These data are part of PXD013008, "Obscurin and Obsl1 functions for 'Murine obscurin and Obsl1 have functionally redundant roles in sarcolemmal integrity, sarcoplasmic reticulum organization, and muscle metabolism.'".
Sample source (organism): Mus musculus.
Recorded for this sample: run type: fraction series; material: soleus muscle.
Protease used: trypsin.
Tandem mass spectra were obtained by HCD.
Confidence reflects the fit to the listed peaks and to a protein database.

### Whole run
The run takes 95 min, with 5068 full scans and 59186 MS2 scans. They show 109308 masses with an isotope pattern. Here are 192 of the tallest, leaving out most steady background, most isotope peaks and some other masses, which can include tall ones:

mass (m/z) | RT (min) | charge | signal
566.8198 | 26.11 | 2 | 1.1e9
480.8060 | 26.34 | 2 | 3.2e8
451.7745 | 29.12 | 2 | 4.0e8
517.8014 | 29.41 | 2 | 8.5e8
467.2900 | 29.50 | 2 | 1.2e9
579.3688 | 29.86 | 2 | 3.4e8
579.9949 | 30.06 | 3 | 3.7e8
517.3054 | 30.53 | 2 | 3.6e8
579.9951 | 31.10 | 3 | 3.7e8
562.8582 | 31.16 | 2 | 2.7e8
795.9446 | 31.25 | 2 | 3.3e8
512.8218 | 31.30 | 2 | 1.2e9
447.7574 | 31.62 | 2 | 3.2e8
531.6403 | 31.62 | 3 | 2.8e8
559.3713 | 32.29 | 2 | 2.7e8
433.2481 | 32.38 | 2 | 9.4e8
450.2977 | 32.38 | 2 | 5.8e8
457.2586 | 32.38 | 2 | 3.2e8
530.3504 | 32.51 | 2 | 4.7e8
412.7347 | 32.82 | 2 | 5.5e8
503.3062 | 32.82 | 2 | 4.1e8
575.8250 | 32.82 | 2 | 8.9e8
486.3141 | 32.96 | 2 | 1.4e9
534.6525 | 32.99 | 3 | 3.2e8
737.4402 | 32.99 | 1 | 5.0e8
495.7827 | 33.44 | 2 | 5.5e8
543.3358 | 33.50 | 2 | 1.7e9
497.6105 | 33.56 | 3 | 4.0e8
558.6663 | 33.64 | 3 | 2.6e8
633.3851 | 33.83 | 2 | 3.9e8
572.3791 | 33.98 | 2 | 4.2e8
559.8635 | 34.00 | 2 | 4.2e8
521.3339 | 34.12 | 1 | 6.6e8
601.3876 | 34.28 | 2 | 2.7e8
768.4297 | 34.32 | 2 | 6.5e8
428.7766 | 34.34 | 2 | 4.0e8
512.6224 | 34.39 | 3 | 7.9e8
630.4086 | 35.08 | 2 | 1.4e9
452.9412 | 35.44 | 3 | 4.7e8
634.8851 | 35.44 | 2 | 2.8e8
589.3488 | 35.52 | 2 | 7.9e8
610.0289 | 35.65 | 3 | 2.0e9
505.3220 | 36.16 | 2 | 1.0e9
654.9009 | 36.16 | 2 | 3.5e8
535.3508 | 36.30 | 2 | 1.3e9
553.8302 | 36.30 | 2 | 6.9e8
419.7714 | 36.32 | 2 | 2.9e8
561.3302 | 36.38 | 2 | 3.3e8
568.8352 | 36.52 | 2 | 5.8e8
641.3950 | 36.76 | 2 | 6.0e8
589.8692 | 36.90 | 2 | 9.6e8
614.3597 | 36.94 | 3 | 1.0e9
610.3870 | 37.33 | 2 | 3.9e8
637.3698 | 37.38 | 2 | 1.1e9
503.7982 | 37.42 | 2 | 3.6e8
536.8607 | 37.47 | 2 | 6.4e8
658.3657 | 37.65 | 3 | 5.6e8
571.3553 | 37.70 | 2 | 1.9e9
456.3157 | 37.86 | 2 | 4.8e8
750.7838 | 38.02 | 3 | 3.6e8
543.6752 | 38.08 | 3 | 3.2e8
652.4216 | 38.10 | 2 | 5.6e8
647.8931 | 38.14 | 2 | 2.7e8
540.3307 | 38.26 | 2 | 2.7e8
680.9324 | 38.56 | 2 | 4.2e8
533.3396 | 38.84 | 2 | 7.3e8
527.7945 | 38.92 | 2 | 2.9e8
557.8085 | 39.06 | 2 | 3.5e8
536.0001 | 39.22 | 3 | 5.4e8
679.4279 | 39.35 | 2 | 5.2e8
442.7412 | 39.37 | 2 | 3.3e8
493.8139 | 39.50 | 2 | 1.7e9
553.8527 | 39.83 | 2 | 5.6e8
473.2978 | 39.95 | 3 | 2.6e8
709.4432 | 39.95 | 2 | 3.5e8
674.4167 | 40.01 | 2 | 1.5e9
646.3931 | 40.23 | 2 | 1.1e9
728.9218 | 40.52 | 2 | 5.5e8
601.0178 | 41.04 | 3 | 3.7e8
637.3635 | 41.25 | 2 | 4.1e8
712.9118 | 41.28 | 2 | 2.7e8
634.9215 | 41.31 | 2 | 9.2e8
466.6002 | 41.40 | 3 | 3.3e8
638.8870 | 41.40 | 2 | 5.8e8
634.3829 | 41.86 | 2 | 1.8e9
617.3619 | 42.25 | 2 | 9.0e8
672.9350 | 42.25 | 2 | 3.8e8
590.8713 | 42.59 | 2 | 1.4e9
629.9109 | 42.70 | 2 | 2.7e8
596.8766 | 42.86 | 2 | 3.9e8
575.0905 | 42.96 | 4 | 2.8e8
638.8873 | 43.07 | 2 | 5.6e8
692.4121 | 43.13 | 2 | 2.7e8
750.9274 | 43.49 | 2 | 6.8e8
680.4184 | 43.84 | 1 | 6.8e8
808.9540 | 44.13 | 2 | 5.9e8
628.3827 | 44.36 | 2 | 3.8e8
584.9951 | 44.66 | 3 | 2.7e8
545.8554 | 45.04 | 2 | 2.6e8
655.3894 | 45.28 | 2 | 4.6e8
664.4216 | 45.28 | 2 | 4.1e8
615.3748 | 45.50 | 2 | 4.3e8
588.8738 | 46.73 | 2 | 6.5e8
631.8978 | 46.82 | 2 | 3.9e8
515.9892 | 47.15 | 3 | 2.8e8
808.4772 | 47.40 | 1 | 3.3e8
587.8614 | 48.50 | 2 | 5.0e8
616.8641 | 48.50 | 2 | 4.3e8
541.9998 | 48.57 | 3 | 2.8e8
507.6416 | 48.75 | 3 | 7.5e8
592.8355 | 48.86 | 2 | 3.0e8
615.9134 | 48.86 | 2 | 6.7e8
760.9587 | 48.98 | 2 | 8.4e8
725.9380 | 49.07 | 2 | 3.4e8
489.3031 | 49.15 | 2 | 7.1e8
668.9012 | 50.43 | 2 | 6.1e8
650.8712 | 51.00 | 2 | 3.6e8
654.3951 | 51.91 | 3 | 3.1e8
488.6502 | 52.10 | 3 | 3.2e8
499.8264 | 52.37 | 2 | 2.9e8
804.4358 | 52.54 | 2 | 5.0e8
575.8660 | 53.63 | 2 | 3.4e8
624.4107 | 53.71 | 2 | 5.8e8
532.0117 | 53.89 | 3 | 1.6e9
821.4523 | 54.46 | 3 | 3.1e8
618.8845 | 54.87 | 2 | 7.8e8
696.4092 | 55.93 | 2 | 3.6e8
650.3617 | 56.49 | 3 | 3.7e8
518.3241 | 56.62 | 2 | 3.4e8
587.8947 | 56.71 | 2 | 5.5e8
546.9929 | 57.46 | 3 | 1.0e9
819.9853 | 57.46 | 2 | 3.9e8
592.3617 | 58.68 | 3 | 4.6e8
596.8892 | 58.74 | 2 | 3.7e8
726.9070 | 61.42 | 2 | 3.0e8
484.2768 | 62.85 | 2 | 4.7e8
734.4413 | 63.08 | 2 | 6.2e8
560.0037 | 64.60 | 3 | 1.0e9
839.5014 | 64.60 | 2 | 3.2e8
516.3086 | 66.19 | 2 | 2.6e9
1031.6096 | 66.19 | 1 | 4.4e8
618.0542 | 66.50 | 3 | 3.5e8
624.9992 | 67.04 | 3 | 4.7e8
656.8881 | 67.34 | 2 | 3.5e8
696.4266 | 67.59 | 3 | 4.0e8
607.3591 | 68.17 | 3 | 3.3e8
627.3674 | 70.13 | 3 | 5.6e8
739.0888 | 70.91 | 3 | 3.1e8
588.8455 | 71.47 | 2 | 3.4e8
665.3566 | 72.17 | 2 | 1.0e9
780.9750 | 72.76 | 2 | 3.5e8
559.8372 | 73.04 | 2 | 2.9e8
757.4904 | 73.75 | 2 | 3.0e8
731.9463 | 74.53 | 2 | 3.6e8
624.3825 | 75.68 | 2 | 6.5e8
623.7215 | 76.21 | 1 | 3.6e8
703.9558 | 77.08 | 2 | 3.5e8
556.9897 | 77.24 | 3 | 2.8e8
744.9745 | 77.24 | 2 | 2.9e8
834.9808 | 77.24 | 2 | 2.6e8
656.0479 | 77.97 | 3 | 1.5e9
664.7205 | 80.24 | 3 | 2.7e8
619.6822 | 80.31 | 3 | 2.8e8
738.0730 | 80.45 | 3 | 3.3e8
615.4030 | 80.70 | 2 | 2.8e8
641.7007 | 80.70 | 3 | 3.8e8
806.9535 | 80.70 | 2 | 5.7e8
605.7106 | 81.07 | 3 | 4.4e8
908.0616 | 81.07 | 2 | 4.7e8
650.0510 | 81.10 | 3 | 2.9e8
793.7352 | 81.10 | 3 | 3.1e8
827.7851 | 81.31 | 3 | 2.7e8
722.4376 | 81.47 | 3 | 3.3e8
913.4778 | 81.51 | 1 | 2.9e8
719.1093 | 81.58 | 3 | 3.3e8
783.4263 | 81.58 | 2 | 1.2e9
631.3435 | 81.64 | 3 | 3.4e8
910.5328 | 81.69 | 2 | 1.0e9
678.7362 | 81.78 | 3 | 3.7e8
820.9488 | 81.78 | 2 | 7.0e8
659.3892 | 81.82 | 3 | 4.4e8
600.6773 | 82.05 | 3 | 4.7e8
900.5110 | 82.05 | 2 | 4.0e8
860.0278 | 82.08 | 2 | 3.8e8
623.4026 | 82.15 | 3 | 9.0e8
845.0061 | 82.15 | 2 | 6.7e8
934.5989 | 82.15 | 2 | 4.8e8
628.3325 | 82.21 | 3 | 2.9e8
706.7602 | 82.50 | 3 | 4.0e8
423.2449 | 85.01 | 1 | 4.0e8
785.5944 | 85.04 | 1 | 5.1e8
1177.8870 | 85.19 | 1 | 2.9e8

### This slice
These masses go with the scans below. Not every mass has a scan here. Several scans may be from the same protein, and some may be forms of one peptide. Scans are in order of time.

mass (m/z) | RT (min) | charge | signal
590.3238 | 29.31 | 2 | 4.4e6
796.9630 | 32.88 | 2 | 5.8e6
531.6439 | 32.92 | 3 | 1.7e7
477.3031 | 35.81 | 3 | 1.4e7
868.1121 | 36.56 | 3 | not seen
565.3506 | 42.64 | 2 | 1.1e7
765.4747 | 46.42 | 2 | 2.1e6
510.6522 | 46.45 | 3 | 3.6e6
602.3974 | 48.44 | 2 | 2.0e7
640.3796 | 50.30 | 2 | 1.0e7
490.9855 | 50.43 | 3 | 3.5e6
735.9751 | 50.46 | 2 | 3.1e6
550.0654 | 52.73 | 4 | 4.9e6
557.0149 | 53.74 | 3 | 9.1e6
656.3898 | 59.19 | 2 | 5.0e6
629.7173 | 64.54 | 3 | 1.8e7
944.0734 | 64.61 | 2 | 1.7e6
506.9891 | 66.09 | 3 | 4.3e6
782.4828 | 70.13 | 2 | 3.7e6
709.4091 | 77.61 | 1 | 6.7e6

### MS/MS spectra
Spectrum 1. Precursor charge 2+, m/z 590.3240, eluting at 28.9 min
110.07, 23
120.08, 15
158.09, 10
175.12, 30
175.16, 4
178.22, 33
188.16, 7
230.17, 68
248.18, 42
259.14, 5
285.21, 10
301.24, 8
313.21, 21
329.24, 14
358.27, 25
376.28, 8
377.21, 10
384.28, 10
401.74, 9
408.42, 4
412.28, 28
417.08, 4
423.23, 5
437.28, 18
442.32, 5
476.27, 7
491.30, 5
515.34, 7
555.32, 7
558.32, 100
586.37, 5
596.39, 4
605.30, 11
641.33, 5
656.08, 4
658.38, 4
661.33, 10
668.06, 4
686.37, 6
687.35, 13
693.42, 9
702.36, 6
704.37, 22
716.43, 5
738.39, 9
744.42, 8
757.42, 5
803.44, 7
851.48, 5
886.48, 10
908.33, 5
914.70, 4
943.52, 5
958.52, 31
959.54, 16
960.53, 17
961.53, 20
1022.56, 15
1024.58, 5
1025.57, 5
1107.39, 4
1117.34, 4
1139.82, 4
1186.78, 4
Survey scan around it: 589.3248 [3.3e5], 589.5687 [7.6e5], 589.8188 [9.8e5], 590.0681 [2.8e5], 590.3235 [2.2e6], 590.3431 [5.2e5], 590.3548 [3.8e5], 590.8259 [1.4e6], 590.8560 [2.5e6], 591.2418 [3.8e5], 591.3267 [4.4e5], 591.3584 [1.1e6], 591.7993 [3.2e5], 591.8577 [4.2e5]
Peak identities: y1 175.12, y3 423.23, y6 704.37, y7 803.44, b1 377.21, b2 476.27, y1-NH3 158.09, y2-NH3 259.14, y6-H2O 686.37, y6-NH3 687.35, b2-CH4SO 412.28, b3-H2O 555.32, b5-CH4SO 693.42, parent-CH4SO++ 558.32, immonium F 120.08, whole tag 230.17
Match: [TMT6plex]-M[Oxidation]VPPSFTR
Estimated confidence: 99%
Protein: Titin (Ttn, A2ASS6)
Likely co-fragmented peptide: [TMT6plex]-VLPGPSQPR/2 at m/z 590.36, with b2 442.32, b4 596.39, y6 641.33, y7 738.39, y8 851.48

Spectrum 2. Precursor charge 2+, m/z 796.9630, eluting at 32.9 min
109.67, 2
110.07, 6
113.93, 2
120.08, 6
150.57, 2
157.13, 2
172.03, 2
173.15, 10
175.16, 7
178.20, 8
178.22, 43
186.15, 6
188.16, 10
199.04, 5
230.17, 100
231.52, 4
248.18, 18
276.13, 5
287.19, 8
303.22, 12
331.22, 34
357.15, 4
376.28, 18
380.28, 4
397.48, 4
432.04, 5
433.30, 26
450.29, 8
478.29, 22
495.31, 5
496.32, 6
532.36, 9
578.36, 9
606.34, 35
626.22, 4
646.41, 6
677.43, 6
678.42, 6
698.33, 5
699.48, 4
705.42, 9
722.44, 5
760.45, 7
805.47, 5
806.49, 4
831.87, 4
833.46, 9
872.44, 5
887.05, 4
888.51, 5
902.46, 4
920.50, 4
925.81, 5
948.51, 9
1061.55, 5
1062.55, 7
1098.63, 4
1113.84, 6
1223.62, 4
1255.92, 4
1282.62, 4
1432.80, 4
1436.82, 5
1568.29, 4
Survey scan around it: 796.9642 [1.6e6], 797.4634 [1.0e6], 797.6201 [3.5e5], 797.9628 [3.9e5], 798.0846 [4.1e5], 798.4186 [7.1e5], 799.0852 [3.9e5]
Peak identities: y1 376.28, y2 433.30, y3 532.36, y4 646.41, y5 760.45, y6 888.51, b1 331.22, b2 478.29, b3 606.34, b4 705.42, b5 833.46, b7 1061.55, a1 303.22, a2 450.29, a3 578.36, a5 805.47, internal QNN 357.15, immonium F 120.08, whole tag 230.17
Match: [TMT6plex]-TFQVQNNVGK[TMT6plex]
Estimated confidence: 99%
Protein: Titin (Ttn, A2ASS6)

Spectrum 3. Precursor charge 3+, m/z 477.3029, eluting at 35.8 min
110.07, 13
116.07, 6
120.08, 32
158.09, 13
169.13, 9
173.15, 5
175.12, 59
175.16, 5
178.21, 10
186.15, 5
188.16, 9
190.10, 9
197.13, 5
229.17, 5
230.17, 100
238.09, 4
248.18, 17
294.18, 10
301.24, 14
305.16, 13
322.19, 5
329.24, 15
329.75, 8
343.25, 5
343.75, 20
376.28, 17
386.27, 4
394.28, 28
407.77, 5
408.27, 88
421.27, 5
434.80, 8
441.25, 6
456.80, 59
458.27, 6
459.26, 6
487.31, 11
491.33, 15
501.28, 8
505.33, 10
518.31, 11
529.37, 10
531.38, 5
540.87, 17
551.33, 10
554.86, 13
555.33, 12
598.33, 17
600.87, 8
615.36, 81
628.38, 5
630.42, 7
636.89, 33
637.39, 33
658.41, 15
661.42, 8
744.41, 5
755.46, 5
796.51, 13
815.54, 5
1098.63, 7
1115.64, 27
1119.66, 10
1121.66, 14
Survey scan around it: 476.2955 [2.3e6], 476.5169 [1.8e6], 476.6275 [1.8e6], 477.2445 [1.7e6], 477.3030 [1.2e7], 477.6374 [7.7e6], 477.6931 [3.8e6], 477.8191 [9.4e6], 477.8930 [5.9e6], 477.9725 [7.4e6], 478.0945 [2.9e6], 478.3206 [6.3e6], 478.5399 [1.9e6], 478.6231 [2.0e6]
Peak identities: y1 175.12, y2 322.19, y4 518.31, y5 615.36, y6 744.41, y7++ 551.33, b1 329.24, b2++ 343.75, b3 815.54, b3++ 408.27, b4++ 456.80, b5++ 505.33, b6++ 554.86, y1-NH3 158.09, y2-NH3 305.16, y4-NH3 501.28, y5-NH3 598.33, a1 301.24, internal PV-CO 169.13, internal PV 197.13, internal PPV 294.18, internal PPVF 441.25, internal K[TMT6plex]E 487.31, immonium F 120.08, whole tag 230.17
Match: [TMT6plex]-VK[TMT6plex]EPPVFR
Estimated confidence: 99%
Protein: Titin (Ttn, A2ASS6)

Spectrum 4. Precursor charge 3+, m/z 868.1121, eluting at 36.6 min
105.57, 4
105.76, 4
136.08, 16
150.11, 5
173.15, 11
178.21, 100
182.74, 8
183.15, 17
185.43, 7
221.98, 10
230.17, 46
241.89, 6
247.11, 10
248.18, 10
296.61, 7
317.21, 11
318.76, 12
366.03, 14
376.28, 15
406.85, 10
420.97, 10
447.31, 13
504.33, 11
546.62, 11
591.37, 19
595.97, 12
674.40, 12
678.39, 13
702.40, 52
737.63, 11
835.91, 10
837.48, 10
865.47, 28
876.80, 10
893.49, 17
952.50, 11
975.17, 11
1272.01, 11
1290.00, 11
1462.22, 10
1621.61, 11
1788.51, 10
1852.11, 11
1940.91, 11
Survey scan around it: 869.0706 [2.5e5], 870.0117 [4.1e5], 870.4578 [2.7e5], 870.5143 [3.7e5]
Peak identities: y1 376.28, y2 447.31, y3 504.33, y4 591.37, y5 678.39, y8 893.49, b1 317.21, b5 702.40, b6 865.47, b7 952.50, immonium Y 136.08, whole tag 230.17
Match: [TMT6plex]-SLSGQYSC[Carbamidomethyl]TATNPIGSASSGAK[TMT6plex]
Estimated confidence: 90%
Protein: Titin (Ttn, A2ASS6)

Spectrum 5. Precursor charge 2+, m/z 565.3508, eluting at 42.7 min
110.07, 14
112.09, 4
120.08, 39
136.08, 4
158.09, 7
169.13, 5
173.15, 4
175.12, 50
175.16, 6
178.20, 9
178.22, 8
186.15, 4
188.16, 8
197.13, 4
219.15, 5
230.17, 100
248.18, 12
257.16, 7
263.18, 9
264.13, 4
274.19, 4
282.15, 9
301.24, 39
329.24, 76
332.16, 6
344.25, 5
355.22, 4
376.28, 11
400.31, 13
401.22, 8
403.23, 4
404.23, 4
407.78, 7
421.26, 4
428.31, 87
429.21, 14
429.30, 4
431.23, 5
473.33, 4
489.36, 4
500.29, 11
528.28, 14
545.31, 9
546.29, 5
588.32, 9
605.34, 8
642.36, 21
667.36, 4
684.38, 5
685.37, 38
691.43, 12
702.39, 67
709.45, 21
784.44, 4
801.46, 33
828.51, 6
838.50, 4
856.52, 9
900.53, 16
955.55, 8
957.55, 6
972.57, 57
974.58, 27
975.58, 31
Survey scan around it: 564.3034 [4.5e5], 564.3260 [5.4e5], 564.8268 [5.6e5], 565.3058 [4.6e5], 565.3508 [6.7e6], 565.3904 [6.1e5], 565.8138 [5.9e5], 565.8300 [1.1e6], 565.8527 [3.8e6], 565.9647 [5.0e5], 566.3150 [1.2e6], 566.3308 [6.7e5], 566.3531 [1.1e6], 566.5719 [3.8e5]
Peak identities: y1 175.12, y2 274.19, y3 421.26, y5 605.34, y6 702.39, y7 801.46, b1 329.24, b2 428.31, b5 709.45, y1-NH3 158.09, y2-NH3 257.16, y3-NH3 404.23, y5-NH3 588.32, y6-H2O 684.38, y6-NH3 685.37, y7-NH3 784.44, b5-H2O 691.43, b6-H2O 838.50, a1 301.24, a2 400.31, internal VP-CO 169.13, internal VP 197.13, internal PPS-H2O 264.13, internal PPS 282.15, internal PSF 332.16, internal PPSF 429.21, internal PSFV 431.23, internal PPSFV 528.28, immonium R-NH3 112.09, immonium F 120.08, whole tag 230.17
Match: [TMT6plex]-VVPPSFVR
Estimated confidence: 99%
Protein: Titin (Ttn, A2ASS6)

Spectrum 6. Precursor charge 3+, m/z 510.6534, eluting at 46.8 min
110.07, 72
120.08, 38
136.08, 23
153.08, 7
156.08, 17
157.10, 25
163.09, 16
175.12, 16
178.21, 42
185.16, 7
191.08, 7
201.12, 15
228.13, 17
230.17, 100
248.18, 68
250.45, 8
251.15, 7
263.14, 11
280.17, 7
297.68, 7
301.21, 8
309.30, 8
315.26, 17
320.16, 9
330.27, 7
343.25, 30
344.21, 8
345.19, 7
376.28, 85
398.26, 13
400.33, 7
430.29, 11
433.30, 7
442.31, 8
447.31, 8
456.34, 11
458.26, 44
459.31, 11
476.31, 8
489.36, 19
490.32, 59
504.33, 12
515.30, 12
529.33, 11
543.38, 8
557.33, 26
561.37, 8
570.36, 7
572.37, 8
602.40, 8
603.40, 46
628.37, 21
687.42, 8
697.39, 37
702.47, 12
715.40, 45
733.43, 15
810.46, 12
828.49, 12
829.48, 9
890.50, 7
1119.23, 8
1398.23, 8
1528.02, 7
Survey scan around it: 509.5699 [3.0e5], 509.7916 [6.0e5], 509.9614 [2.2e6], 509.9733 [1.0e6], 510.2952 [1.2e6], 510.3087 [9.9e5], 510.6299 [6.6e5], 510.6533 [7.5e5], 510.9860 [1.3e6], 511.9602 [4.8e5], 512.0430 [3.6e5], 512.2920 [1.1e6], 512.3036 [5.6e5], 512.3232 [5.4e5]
Peak identities: y1 376.28, y2 490.32, y3 603.40, y4 702.47, b1 344.21, b2 458.26, b3 557.33, b4 628.37, b5 715.40, b6 828.49, b5-H2O 697.39, b6-H2O 810.46, a3 529.33, whole tag 230.17
Match: [TMT6plex]-NNVASLVINK[TMT6plex]
Estimated confidence: 99%
Protein: Titin (Ttn, A2ASS6)

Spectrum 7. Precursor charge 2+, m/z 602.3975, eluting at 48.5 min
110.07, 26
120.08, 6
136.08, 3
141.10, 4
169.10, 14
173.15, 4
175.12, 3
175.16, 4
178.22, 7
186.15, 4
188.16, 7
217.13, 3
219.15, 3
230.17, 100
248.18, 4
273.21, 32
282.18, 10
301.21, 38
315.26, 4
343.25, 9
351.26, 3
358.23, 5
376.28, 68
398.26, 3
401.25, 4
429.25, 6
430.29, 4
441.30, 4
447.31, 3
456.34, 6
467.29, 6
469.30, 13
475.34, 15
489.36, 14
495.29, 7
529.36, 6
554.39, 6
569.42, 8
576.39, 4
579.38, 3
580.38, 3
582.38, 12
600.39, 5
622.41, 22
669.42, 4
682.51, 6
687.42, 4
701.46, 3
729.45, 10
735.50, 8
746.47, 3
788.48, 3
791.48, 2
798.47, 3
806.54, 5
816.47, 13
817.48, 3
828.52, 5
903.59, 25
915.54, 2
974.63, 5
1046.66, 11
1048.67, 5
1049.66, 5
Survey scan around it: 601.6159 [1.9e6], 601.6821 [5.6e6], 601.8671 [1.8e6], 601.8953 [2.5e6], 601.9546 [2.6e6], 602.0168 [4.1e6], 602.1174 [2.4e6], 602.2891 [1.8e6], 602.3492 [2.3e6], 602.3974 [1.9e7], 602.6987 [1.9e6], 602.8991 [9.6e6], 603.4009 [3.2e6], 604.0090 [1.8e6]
Peak identities: y1 376.28, y2 475.34, y3 622.41, y4 735.50, y5 806.54, y6 903.59, b1 301.21, b2 398.26, b3 469.30, b4 582.38, b5 729.45, b6 828.52, a1 273.21, a3 441.30, a4 554.39, a5 701.46, internal PA-CO 141.10, internal PA 169.10, internal PAI 282.18, internal PAIF 429.25, immonium F 120.08, whole tag 230.17
Match: [TMT6plex]-APAIFVK[TMT6plex]
Estimated confidence: 99%
Protein: Titin (Ttn, A2ASS6)

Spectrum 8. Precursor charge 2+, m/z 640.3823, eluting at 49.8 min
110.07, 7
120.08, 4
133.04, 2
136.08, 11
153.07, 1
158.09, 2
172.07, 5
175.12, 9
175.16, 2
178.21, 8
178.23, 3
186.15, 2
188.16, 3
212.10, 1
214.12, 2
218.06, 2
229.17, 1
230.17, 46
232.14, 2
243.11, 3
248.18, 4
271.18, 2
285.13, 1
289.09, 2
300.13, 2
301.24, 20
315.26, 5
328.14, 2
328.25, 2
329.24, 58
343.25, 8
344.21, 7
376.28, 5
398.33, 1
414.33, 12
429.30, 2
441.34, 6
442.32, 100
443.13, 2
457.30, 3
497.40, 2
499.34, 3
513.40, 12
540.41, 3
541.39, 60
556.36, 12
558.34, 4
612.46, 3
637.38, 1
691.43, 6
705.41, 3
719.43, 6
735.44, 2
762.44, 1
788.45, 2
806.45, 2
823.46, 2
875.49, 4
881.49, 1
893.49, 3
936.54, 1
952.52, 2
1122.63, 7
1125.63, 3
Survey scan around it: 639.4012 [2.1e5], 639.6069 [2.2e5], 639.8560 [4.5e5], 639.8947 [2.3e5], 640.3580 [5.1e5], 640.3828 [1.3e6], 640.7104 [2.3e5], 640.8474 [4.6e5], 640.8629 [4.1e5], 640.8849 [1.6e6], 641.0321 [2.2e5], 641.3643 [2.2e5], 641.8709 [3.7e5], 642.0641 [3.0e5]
Peak identities: y1 175.12, y7 823.46, y8 936.54, b1 344.21, b2 457.30, b3 558.34, b4 705.41, b5 806.45, b6 893.49, y1-NH3 158.09, y2-NH3 271.18, b5-H2O 788.45, b6-H2O 875.49, a2 429.30, immonium F 120.08, whole tag 230.17
Match: [TMT6plex]-NITFTSVIR
Estimated confidence: 90%
Protein: Titin (Ttn, A2ASS6)

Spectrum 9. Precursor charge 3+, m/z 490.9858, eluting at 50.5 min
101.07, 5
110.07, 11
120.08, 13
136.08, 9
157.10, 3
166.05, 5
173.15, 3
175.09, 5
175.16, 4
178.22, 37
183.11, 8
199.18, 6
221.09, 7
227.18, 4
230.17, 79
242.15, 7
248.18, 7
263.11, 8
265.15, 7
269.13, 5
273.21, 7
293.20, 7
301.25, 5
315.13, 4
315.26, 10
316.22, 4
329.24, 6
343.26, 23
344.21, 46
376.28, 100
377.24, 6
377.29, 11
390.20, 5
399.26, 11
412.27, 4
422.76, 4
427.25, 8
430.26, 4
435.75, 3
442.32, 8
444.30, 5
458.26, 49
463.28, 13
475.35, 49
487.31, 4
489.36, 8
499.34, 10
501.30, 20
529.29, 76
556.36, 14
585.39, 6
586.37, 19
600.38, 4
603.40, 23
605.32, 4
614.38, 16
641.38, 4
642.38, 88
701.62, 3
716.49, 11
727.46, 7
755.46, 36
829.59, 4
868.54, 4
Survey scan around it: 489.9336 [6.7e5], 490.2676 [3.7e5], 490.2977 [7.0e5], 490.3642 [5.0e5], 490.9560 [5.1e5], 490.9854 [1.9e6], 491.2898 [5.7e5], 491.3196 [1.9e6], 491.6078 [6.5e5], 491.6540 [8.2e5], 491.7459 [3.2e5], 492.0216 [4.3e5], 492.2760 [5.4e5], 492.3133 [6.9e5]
Peak identities: y1 376.28, y2 475.35, y3 603.40, y4 716.49, b1 344.21, b2 458.26, b3 529.29, b4 642.38, b5 755.46, y3-H2O 585.39, y3-NH3 586.37, a1 316.22, a2 430.26, a3 501.30, a4 614.38, a5 727.46, internal LL-CO 199.18, internal LL 227.18, internal LQ 242.15, immonium Q 101.07, whole tag 230.17
Match: [TMT6plex]-NNALLLQVK[TMT6plex]
Estimated confidence: 99%
Protein: Titin (Ttn, A2ASS6)

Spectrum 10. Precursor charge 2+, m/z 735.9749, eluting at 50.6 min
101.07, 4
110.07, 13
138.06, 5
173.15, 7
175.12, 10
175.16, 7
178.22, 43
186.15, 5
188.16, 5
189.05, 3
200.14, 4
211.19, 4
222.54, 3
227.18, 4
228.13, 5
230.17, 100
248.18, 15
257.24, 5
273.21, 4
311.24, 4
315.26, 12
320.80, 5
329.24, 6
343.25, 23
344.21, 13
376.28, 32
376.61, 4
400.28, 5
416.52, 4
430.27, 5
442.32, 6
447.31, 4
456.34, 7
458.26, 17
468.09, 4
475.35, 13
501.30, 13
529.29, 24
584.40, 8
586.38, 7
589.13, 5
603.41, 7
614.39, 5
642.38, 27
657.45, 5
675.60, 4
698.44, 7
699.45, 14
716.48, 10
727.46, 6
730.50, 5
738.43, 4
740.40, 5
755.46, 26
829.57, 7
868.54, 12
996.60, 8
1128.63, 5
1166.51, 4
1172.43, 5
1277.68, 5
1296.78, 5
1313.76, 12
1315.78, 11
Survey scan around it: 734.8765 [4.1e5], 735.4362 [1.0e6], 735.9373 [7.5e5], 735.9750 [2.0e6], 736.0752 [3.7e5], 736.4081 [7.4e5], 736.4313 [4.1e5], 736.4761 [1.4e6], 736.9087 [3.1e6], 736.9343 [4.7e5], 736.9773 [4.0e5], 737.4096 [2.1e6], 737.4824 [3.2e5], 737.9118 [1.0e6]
The same neutral mass as scan 9, in a different charge state and at about the same time. The peaks in common include that scan's b2, b3, b4, b5, y1, y2, y3 and y4.
Peak identities: y1 376.28, y2 475.35, y3 603.41, y4 716.48, y5 829.57, b1 344.21, b2 458.26, b3 529.29, b4 642.38, b5 755.46, b6 868.54, b7 996.60, y3-NH3 586.38, y4-NH3 699.45, b5-NH3 738.43, a2 430.27, a3 501.30, parent-NH3++ 727.46, immonium Q 101.07, whole tag 230.17
Match: [TMT6plex]-NNALLLQVK[TMT6plex]
Estimated confidence: 99%
Protein: Titin (Ttn, A2ASS6)

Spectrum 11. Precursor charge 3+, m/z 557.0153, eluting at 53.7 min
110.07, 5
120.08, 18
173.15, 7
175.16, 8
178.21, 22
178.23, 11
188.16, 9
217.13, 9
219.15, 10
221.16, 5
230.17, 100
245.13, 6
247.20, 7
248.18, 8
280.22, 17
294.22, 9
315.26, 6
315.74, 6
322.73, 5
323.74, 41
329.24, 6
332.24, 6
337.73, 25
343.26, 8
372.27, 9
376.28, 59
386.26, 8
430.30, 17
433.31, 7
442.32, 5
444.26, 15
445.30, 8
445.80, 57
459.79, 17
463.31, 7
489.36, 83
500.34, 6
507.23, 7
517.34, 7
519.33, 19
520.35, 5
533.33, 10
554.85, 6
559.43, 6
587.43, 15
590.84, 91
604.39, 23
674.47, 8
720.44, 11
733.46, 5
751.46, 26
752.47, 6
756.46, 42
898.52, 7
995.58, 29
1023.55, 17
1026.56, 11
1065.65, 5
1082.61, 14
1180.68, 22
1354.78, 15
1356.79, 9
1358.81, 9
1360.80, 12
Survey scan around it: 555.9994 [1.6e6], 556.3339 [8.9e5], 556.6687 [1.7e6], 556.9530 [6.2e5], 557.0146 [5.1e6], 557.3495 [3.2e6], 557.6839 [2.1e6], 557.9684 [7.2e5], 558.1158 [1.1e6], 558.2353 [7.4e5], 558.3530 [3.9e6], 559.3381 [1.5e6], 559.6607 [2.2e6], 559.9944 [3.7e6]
Peak identities: y1 376.28, y2 489.36, y3 604.39, y4 751.46, y5 898.52, y6 995.58, y7 1082.61, b1 587.43, b1++ 294.22, b2 674.47, b2++ 337.73, b3++ 386.26, b4++ 459.79, b5 1065.65, b5++ 533.33, b6 1180.68, b6++ 590.84, a1 559.43, internal PF-CO 217.13, internal PF 245.13, internal PFFD 507.23, immonium F 120.08, whole tag 230.17
Match: [TMT6plex]-K[TMT6plex]SPFFDIK[TMT6plex]
Estimated confidence: 99%
Protein: Titin (Ttn, A2ASS6)

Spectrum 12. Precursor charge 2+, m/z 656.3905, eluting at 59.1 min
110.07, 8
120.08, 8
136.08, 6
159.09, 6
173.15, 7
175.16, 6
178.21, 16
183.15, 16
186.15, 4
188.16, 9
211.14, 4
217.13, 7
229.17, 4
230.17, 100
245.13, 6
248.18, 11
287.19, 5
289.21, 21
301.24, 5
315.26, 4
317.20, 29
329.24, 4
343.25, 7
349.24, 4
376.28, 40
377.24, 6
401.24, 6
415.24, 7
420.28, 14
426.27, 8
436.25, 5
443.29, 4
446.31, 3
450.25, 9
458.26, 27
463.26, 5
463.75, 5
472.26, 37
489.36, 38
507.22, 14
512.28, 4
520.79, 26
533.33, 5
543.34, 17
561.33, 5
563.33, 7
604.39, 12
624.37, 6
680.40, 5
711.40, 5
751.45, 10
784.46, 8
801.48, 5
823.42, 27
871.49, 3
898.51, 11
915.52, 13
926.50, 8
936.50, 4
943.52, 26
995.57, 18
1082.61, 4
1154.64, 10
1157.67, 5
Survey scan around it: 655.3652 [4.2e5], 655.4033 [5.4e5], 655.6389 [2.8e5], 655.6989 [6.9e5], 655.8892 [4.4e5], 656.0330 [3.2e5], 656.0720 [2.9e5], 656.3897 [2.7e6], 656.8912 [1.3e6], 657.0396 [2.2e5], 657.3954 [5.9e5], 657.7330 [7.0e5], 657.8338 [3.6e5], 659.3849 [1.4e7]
Relative to scan 11, the neutral mass is about 357.26 Da lighter. The peaks in common include scan 11's y1, y2, y3, y4, y5 and y6. Shifted by that mass: scan 11's b2 to 317.20 (b1 here), b6 to 823.42 (b5 here).
Peak identities: y1 376.28, y2 489.36, y3 604.39, y4 751.45, y5 898.51, y6 995.57, b1 317.20, b3 561.33, b5 823.42, b6 936.50, a1 289.21, a3 533.33, internal PFFD 507.22, immonium F 120.08, whole tag 230.17
Match: [TMT6plex]-SPFFDIK[TMT6plex]
Estimated confidence: 99%
Protein: Titin (Ttn, A2ASS6)

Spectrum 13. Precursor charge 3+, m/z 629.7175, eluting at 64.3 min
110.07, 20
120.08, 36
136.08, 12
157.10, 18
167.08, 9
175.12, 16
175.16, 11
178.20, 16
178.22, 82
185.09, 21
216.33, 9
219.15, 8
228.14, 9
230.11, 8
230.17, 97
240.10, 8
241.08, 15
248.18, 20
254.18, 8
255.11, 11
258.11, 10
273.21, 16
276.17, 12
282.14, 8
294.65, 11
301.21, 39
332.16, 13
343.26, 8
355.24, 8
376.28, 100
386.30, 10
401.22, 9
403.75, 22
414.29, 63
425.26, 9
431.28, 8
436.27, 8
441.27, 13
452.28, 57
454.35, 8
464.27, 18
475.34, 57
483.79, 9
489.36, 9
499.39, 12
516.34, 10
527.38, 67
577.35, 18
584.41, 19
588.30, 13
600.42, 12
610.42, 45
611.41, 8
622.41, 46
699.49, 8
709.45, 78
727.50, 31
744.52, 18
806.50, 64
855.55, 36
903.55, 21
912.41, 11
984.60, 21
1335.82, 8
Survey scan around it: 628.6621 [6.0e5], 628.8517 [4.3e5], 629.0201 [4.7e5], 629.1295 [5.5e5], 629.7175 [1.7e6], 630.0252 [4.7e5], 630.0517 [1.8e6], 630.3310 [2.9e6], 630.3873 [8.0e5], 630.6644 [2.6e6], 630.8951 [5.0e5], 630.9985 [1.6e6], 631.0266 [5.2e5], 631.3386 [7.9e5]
Peak identities: y1 376.28, y2 475.34, y3 622.41, y4 709.45, y5 806.50, y5++ 403.75, y6 903.55, y6++ 452.28, b1 301.21, b2 414.29, b3 527.38, b5 727.50, b6 855.55, b7 984.60, b4-H2O 610.42, a1 273.21, a2 386.30, a3 499.39, internal PS-CO 157.10, internal PS-H2O 167.08, internal PS 185.09, internal VQ 228.14, internal QE-CO 230.11, internal QE-H2O 240.10, internal QE 258.11, internal PSF 332.16, immonium F 120.08, whole tag 230.17
Match: [TMT6plex]-ALLTVQEPPSFVK[TMT6plex]
Estimated confidence: 99%
Protein: Titin (Ttn, A2ASS6)

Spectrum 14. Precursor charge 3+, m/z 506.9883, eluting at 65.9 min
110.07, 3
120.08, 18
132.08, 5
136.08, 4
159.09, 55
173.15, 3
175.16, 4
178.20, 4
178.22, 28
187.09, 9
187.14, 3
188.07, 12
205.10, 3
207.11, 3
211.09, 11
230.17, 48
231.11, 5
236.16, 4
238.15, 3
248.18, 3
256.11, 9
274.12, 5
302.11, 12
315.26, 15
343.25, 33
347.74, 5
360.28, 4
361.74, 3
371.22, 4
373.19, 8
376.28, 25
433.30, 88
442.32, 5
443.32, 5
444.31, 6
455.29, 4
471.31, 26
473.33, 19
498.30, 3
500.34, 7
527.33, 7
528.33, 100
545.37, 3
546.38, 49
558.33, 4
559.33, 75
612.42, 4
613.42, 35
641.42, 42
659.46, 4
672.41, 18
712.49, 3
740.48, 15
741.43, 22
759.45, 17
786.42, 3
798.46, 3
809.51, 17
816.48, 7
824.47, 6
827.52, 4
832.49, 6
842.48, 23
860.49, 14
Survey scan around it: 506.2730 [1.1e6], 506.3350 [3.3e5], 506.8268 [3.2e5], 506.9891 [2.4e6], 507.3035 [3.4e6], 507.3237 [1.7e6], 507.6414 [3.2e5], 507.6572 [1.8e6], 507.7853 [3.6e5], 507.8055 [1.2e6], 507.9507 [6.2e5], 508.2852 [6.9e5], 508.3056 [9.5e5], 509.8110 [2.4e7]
Peak identities: y1 376.28, y2 433.30, y3 546.38, y4 659.46, b1 343.25, b2 444.31, b3 559.33, b4 672.41, b5 759.45, b6 860.49, b5-H2O 741.43, b6-H2O 842.48, a1 315.26, a6 832.49, whole tag 230.17
Match: [TMT6plex]-LTDISTIIGK[TMT6plex]
Estimated confidence: 99%
Protein: Titin (Ttn, A2ASS6)

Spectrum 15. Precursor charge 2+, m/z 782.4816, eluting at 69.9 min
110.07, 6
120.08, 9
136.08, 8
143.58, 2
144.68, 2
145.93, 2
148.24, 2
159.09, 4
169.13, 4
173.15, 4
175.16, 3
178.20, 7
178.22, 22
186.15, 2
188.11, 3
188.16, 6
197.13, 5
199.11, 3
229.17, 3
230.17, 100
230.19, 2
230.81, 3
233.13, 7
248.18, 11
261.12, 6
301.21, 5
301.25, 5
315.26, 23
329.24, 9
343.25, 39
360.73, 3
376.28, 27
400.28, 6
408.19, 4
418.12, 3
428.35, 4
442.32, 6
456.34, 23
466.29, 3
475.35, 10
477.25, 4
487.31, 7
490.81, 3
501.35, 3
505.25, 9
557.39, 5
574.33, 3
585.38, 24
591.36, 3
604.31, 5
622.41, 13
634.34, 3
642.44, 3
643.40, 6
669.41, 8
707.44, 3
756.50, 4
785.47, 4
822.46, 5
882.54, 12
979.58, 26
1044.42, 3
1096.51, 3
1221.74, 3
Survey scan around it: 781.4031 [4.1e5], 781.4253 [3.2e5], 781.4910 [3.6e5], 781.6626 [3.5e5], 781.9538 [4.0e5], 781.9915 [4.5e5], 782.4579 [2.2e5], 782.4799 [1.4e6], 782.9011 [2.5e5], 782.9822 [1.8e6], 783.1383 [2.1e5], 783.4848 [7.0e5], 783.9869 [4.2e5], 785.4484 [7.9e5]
Peak identities: y1 376.28, y2 475.35, y3 622.41, y4 785.47, y5 882.54, y6 979.58, b1 343.25, b2 456.34, b3 585.38, a1 315.26, a2 428.35, a3 557.39, internal PY-CO 233.13, internal PY 261.12, internal PYF 408.19, internal PPYF 505.25, immonium F 120.08, immonium Y 136.08, whole tag 230.17
Match: [TMT6plex]-ILEPPYFVK[TMT6plex]
Estimated confidence: 99%
Protein: Titin (Ttn, A2ASS6)

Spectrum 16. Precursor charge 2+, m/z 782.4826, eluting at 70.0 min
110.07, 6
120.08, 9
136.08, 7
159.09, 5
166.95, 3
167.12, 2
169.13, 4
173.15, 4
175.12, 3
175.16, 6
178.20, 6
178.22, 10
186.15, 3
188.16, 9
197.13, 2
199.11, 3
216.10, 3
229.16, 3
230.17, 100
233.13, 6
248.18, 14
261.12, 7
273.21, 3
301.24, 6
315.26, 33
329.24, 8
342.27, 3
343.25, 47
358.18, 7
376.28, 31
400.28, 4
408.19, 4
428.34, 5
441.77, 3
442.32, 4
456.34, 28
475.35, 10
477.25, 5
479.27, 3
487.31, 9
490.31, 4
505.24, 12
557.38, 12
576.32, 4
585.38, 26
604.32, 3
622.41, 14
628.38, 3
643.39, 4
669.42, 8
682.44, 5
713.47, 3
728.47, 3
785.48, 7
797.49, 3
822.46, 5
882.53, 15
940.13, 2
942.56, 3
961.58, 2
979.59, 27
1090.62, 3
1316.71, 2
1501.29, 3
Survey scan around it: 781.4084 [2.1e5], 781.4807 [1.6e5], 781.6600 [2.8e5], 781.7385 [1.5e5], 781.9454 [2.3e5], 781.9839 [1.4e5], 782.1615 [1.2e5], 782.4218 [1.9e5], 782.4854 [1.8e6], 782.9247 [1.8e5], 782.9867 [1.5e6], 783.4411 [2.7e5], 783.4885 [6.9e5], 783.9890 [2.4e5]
Same precursor as scan 15 and at about the same time. Recurring here: scan 15's b2, b3, y1, y2, y3, y4, y5 and y6.
Peak identities: y1 376.28, y2 475.35, y3 622.41, y4 785.48, y5 882.53, y5++ 441.77, y6 979.59, b1 343.25, b2 456.34, b3 585.38, b4 682.44, b6 942.56, y7-H2O 1090.62, a1 315.26, a2 428.34, a3 557.38, internal PY-CO 233.13, internal PY 261.12, internal PPY 358.18, internal PYF 408.19, internal PPYF 505.24, internal PPYFV 604.32, immonium F 120.08, immonium Y 136.08, whole tag 230.17
Match: [TMT6plex]-ILEPPYFVK[TMT6plex]
Estimated confidence: 99%
Protein: Titin (Ttn, A2ASS6)

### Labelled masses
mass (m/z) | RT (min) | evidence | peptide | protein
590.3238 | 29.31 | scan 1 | [TMT6plex]-M[Oxidation]VPPSFTR | Ttn
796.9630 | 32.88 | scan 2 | [TMT6plex]-TFQVQNNVGK[TMT6plex] | Ttn
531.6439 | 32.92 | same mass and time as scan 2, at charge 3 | [TMT6plex]-TFQVQNNVGK[TMT6plex] | Ttn
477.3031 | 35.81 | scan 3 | [TMT6plex]-VK[TMT6plex]EPPVFR | Ttn
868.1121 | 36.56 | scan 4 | [TMT6plex]-SLSGQYSC[Carbamidomethyl]TATNPIGSASSGAK[TMT6plex] | Ttn
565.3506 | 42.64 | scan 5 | [TMT6plex]-VVPPSFVR | Ttn
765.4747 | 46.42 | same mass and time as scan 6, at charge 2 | [TMT6plex]-NNVASLVINK[TMT6plex] | Ttn
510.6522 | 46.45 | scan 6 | [TMT6plex]-NNVASLVINK[TMT6plex] | Ttn
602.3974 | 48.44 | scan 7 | [TMT6plex]-APAIFVK[TMT6plex] | Ttn
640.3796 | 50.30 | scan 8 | [TMT6plex]-NITFTSVIR | Ttn
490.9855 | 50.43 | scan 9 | [TMT6plex]-NNALLLQVK[TMT6plex] | Ttn
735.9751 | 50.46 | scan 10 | [TMT6plex]-NNALLLQVK[TMT6plex] | Ttn
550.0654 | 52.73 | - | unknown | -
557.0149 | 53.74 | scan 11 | [TMT6plex]-K[TMT6plex]SPFFDIK[TMT6plex] | Ttn
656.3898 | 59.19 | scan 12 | [TMT6plex]-SPFFDIK[TMT6plex] | Ttn
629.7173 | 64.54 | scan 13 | [TMT6plex]-ALLTVQEPPSFVK[TMT6plex] | Ttn
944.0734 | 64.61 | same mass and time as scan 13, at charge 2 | [TMT6plex]-ALLTVQEPPSFVK[TMT6plex] | Ttn
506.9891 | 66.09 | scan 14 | [TMT6plex]-LTDISTIIGK[TMT6plex] | Ttn
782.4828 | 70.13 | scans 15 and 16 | [TMT6plex]-ILEPPYFVK[TMT6plex] | Ttn
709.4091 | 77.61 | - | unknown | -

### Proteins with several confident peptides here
- Scans 1, 2, 3, 4, 5, 6, 7, 8, 9, 10, 11, 12, 13, 14, 15 and 16: 14 peptides of Titin (Ttn, A2ASS6). These scans cover residues 6663-6672, 6685-6692, 6773-6785, 6797-6805, 7157-7164, 7626-7633, 7960-7969, 8283-8290, 8386-8395, 8754-8760, 8845-8853, 9010-9031 and 9190-9198 of its 35213 residues.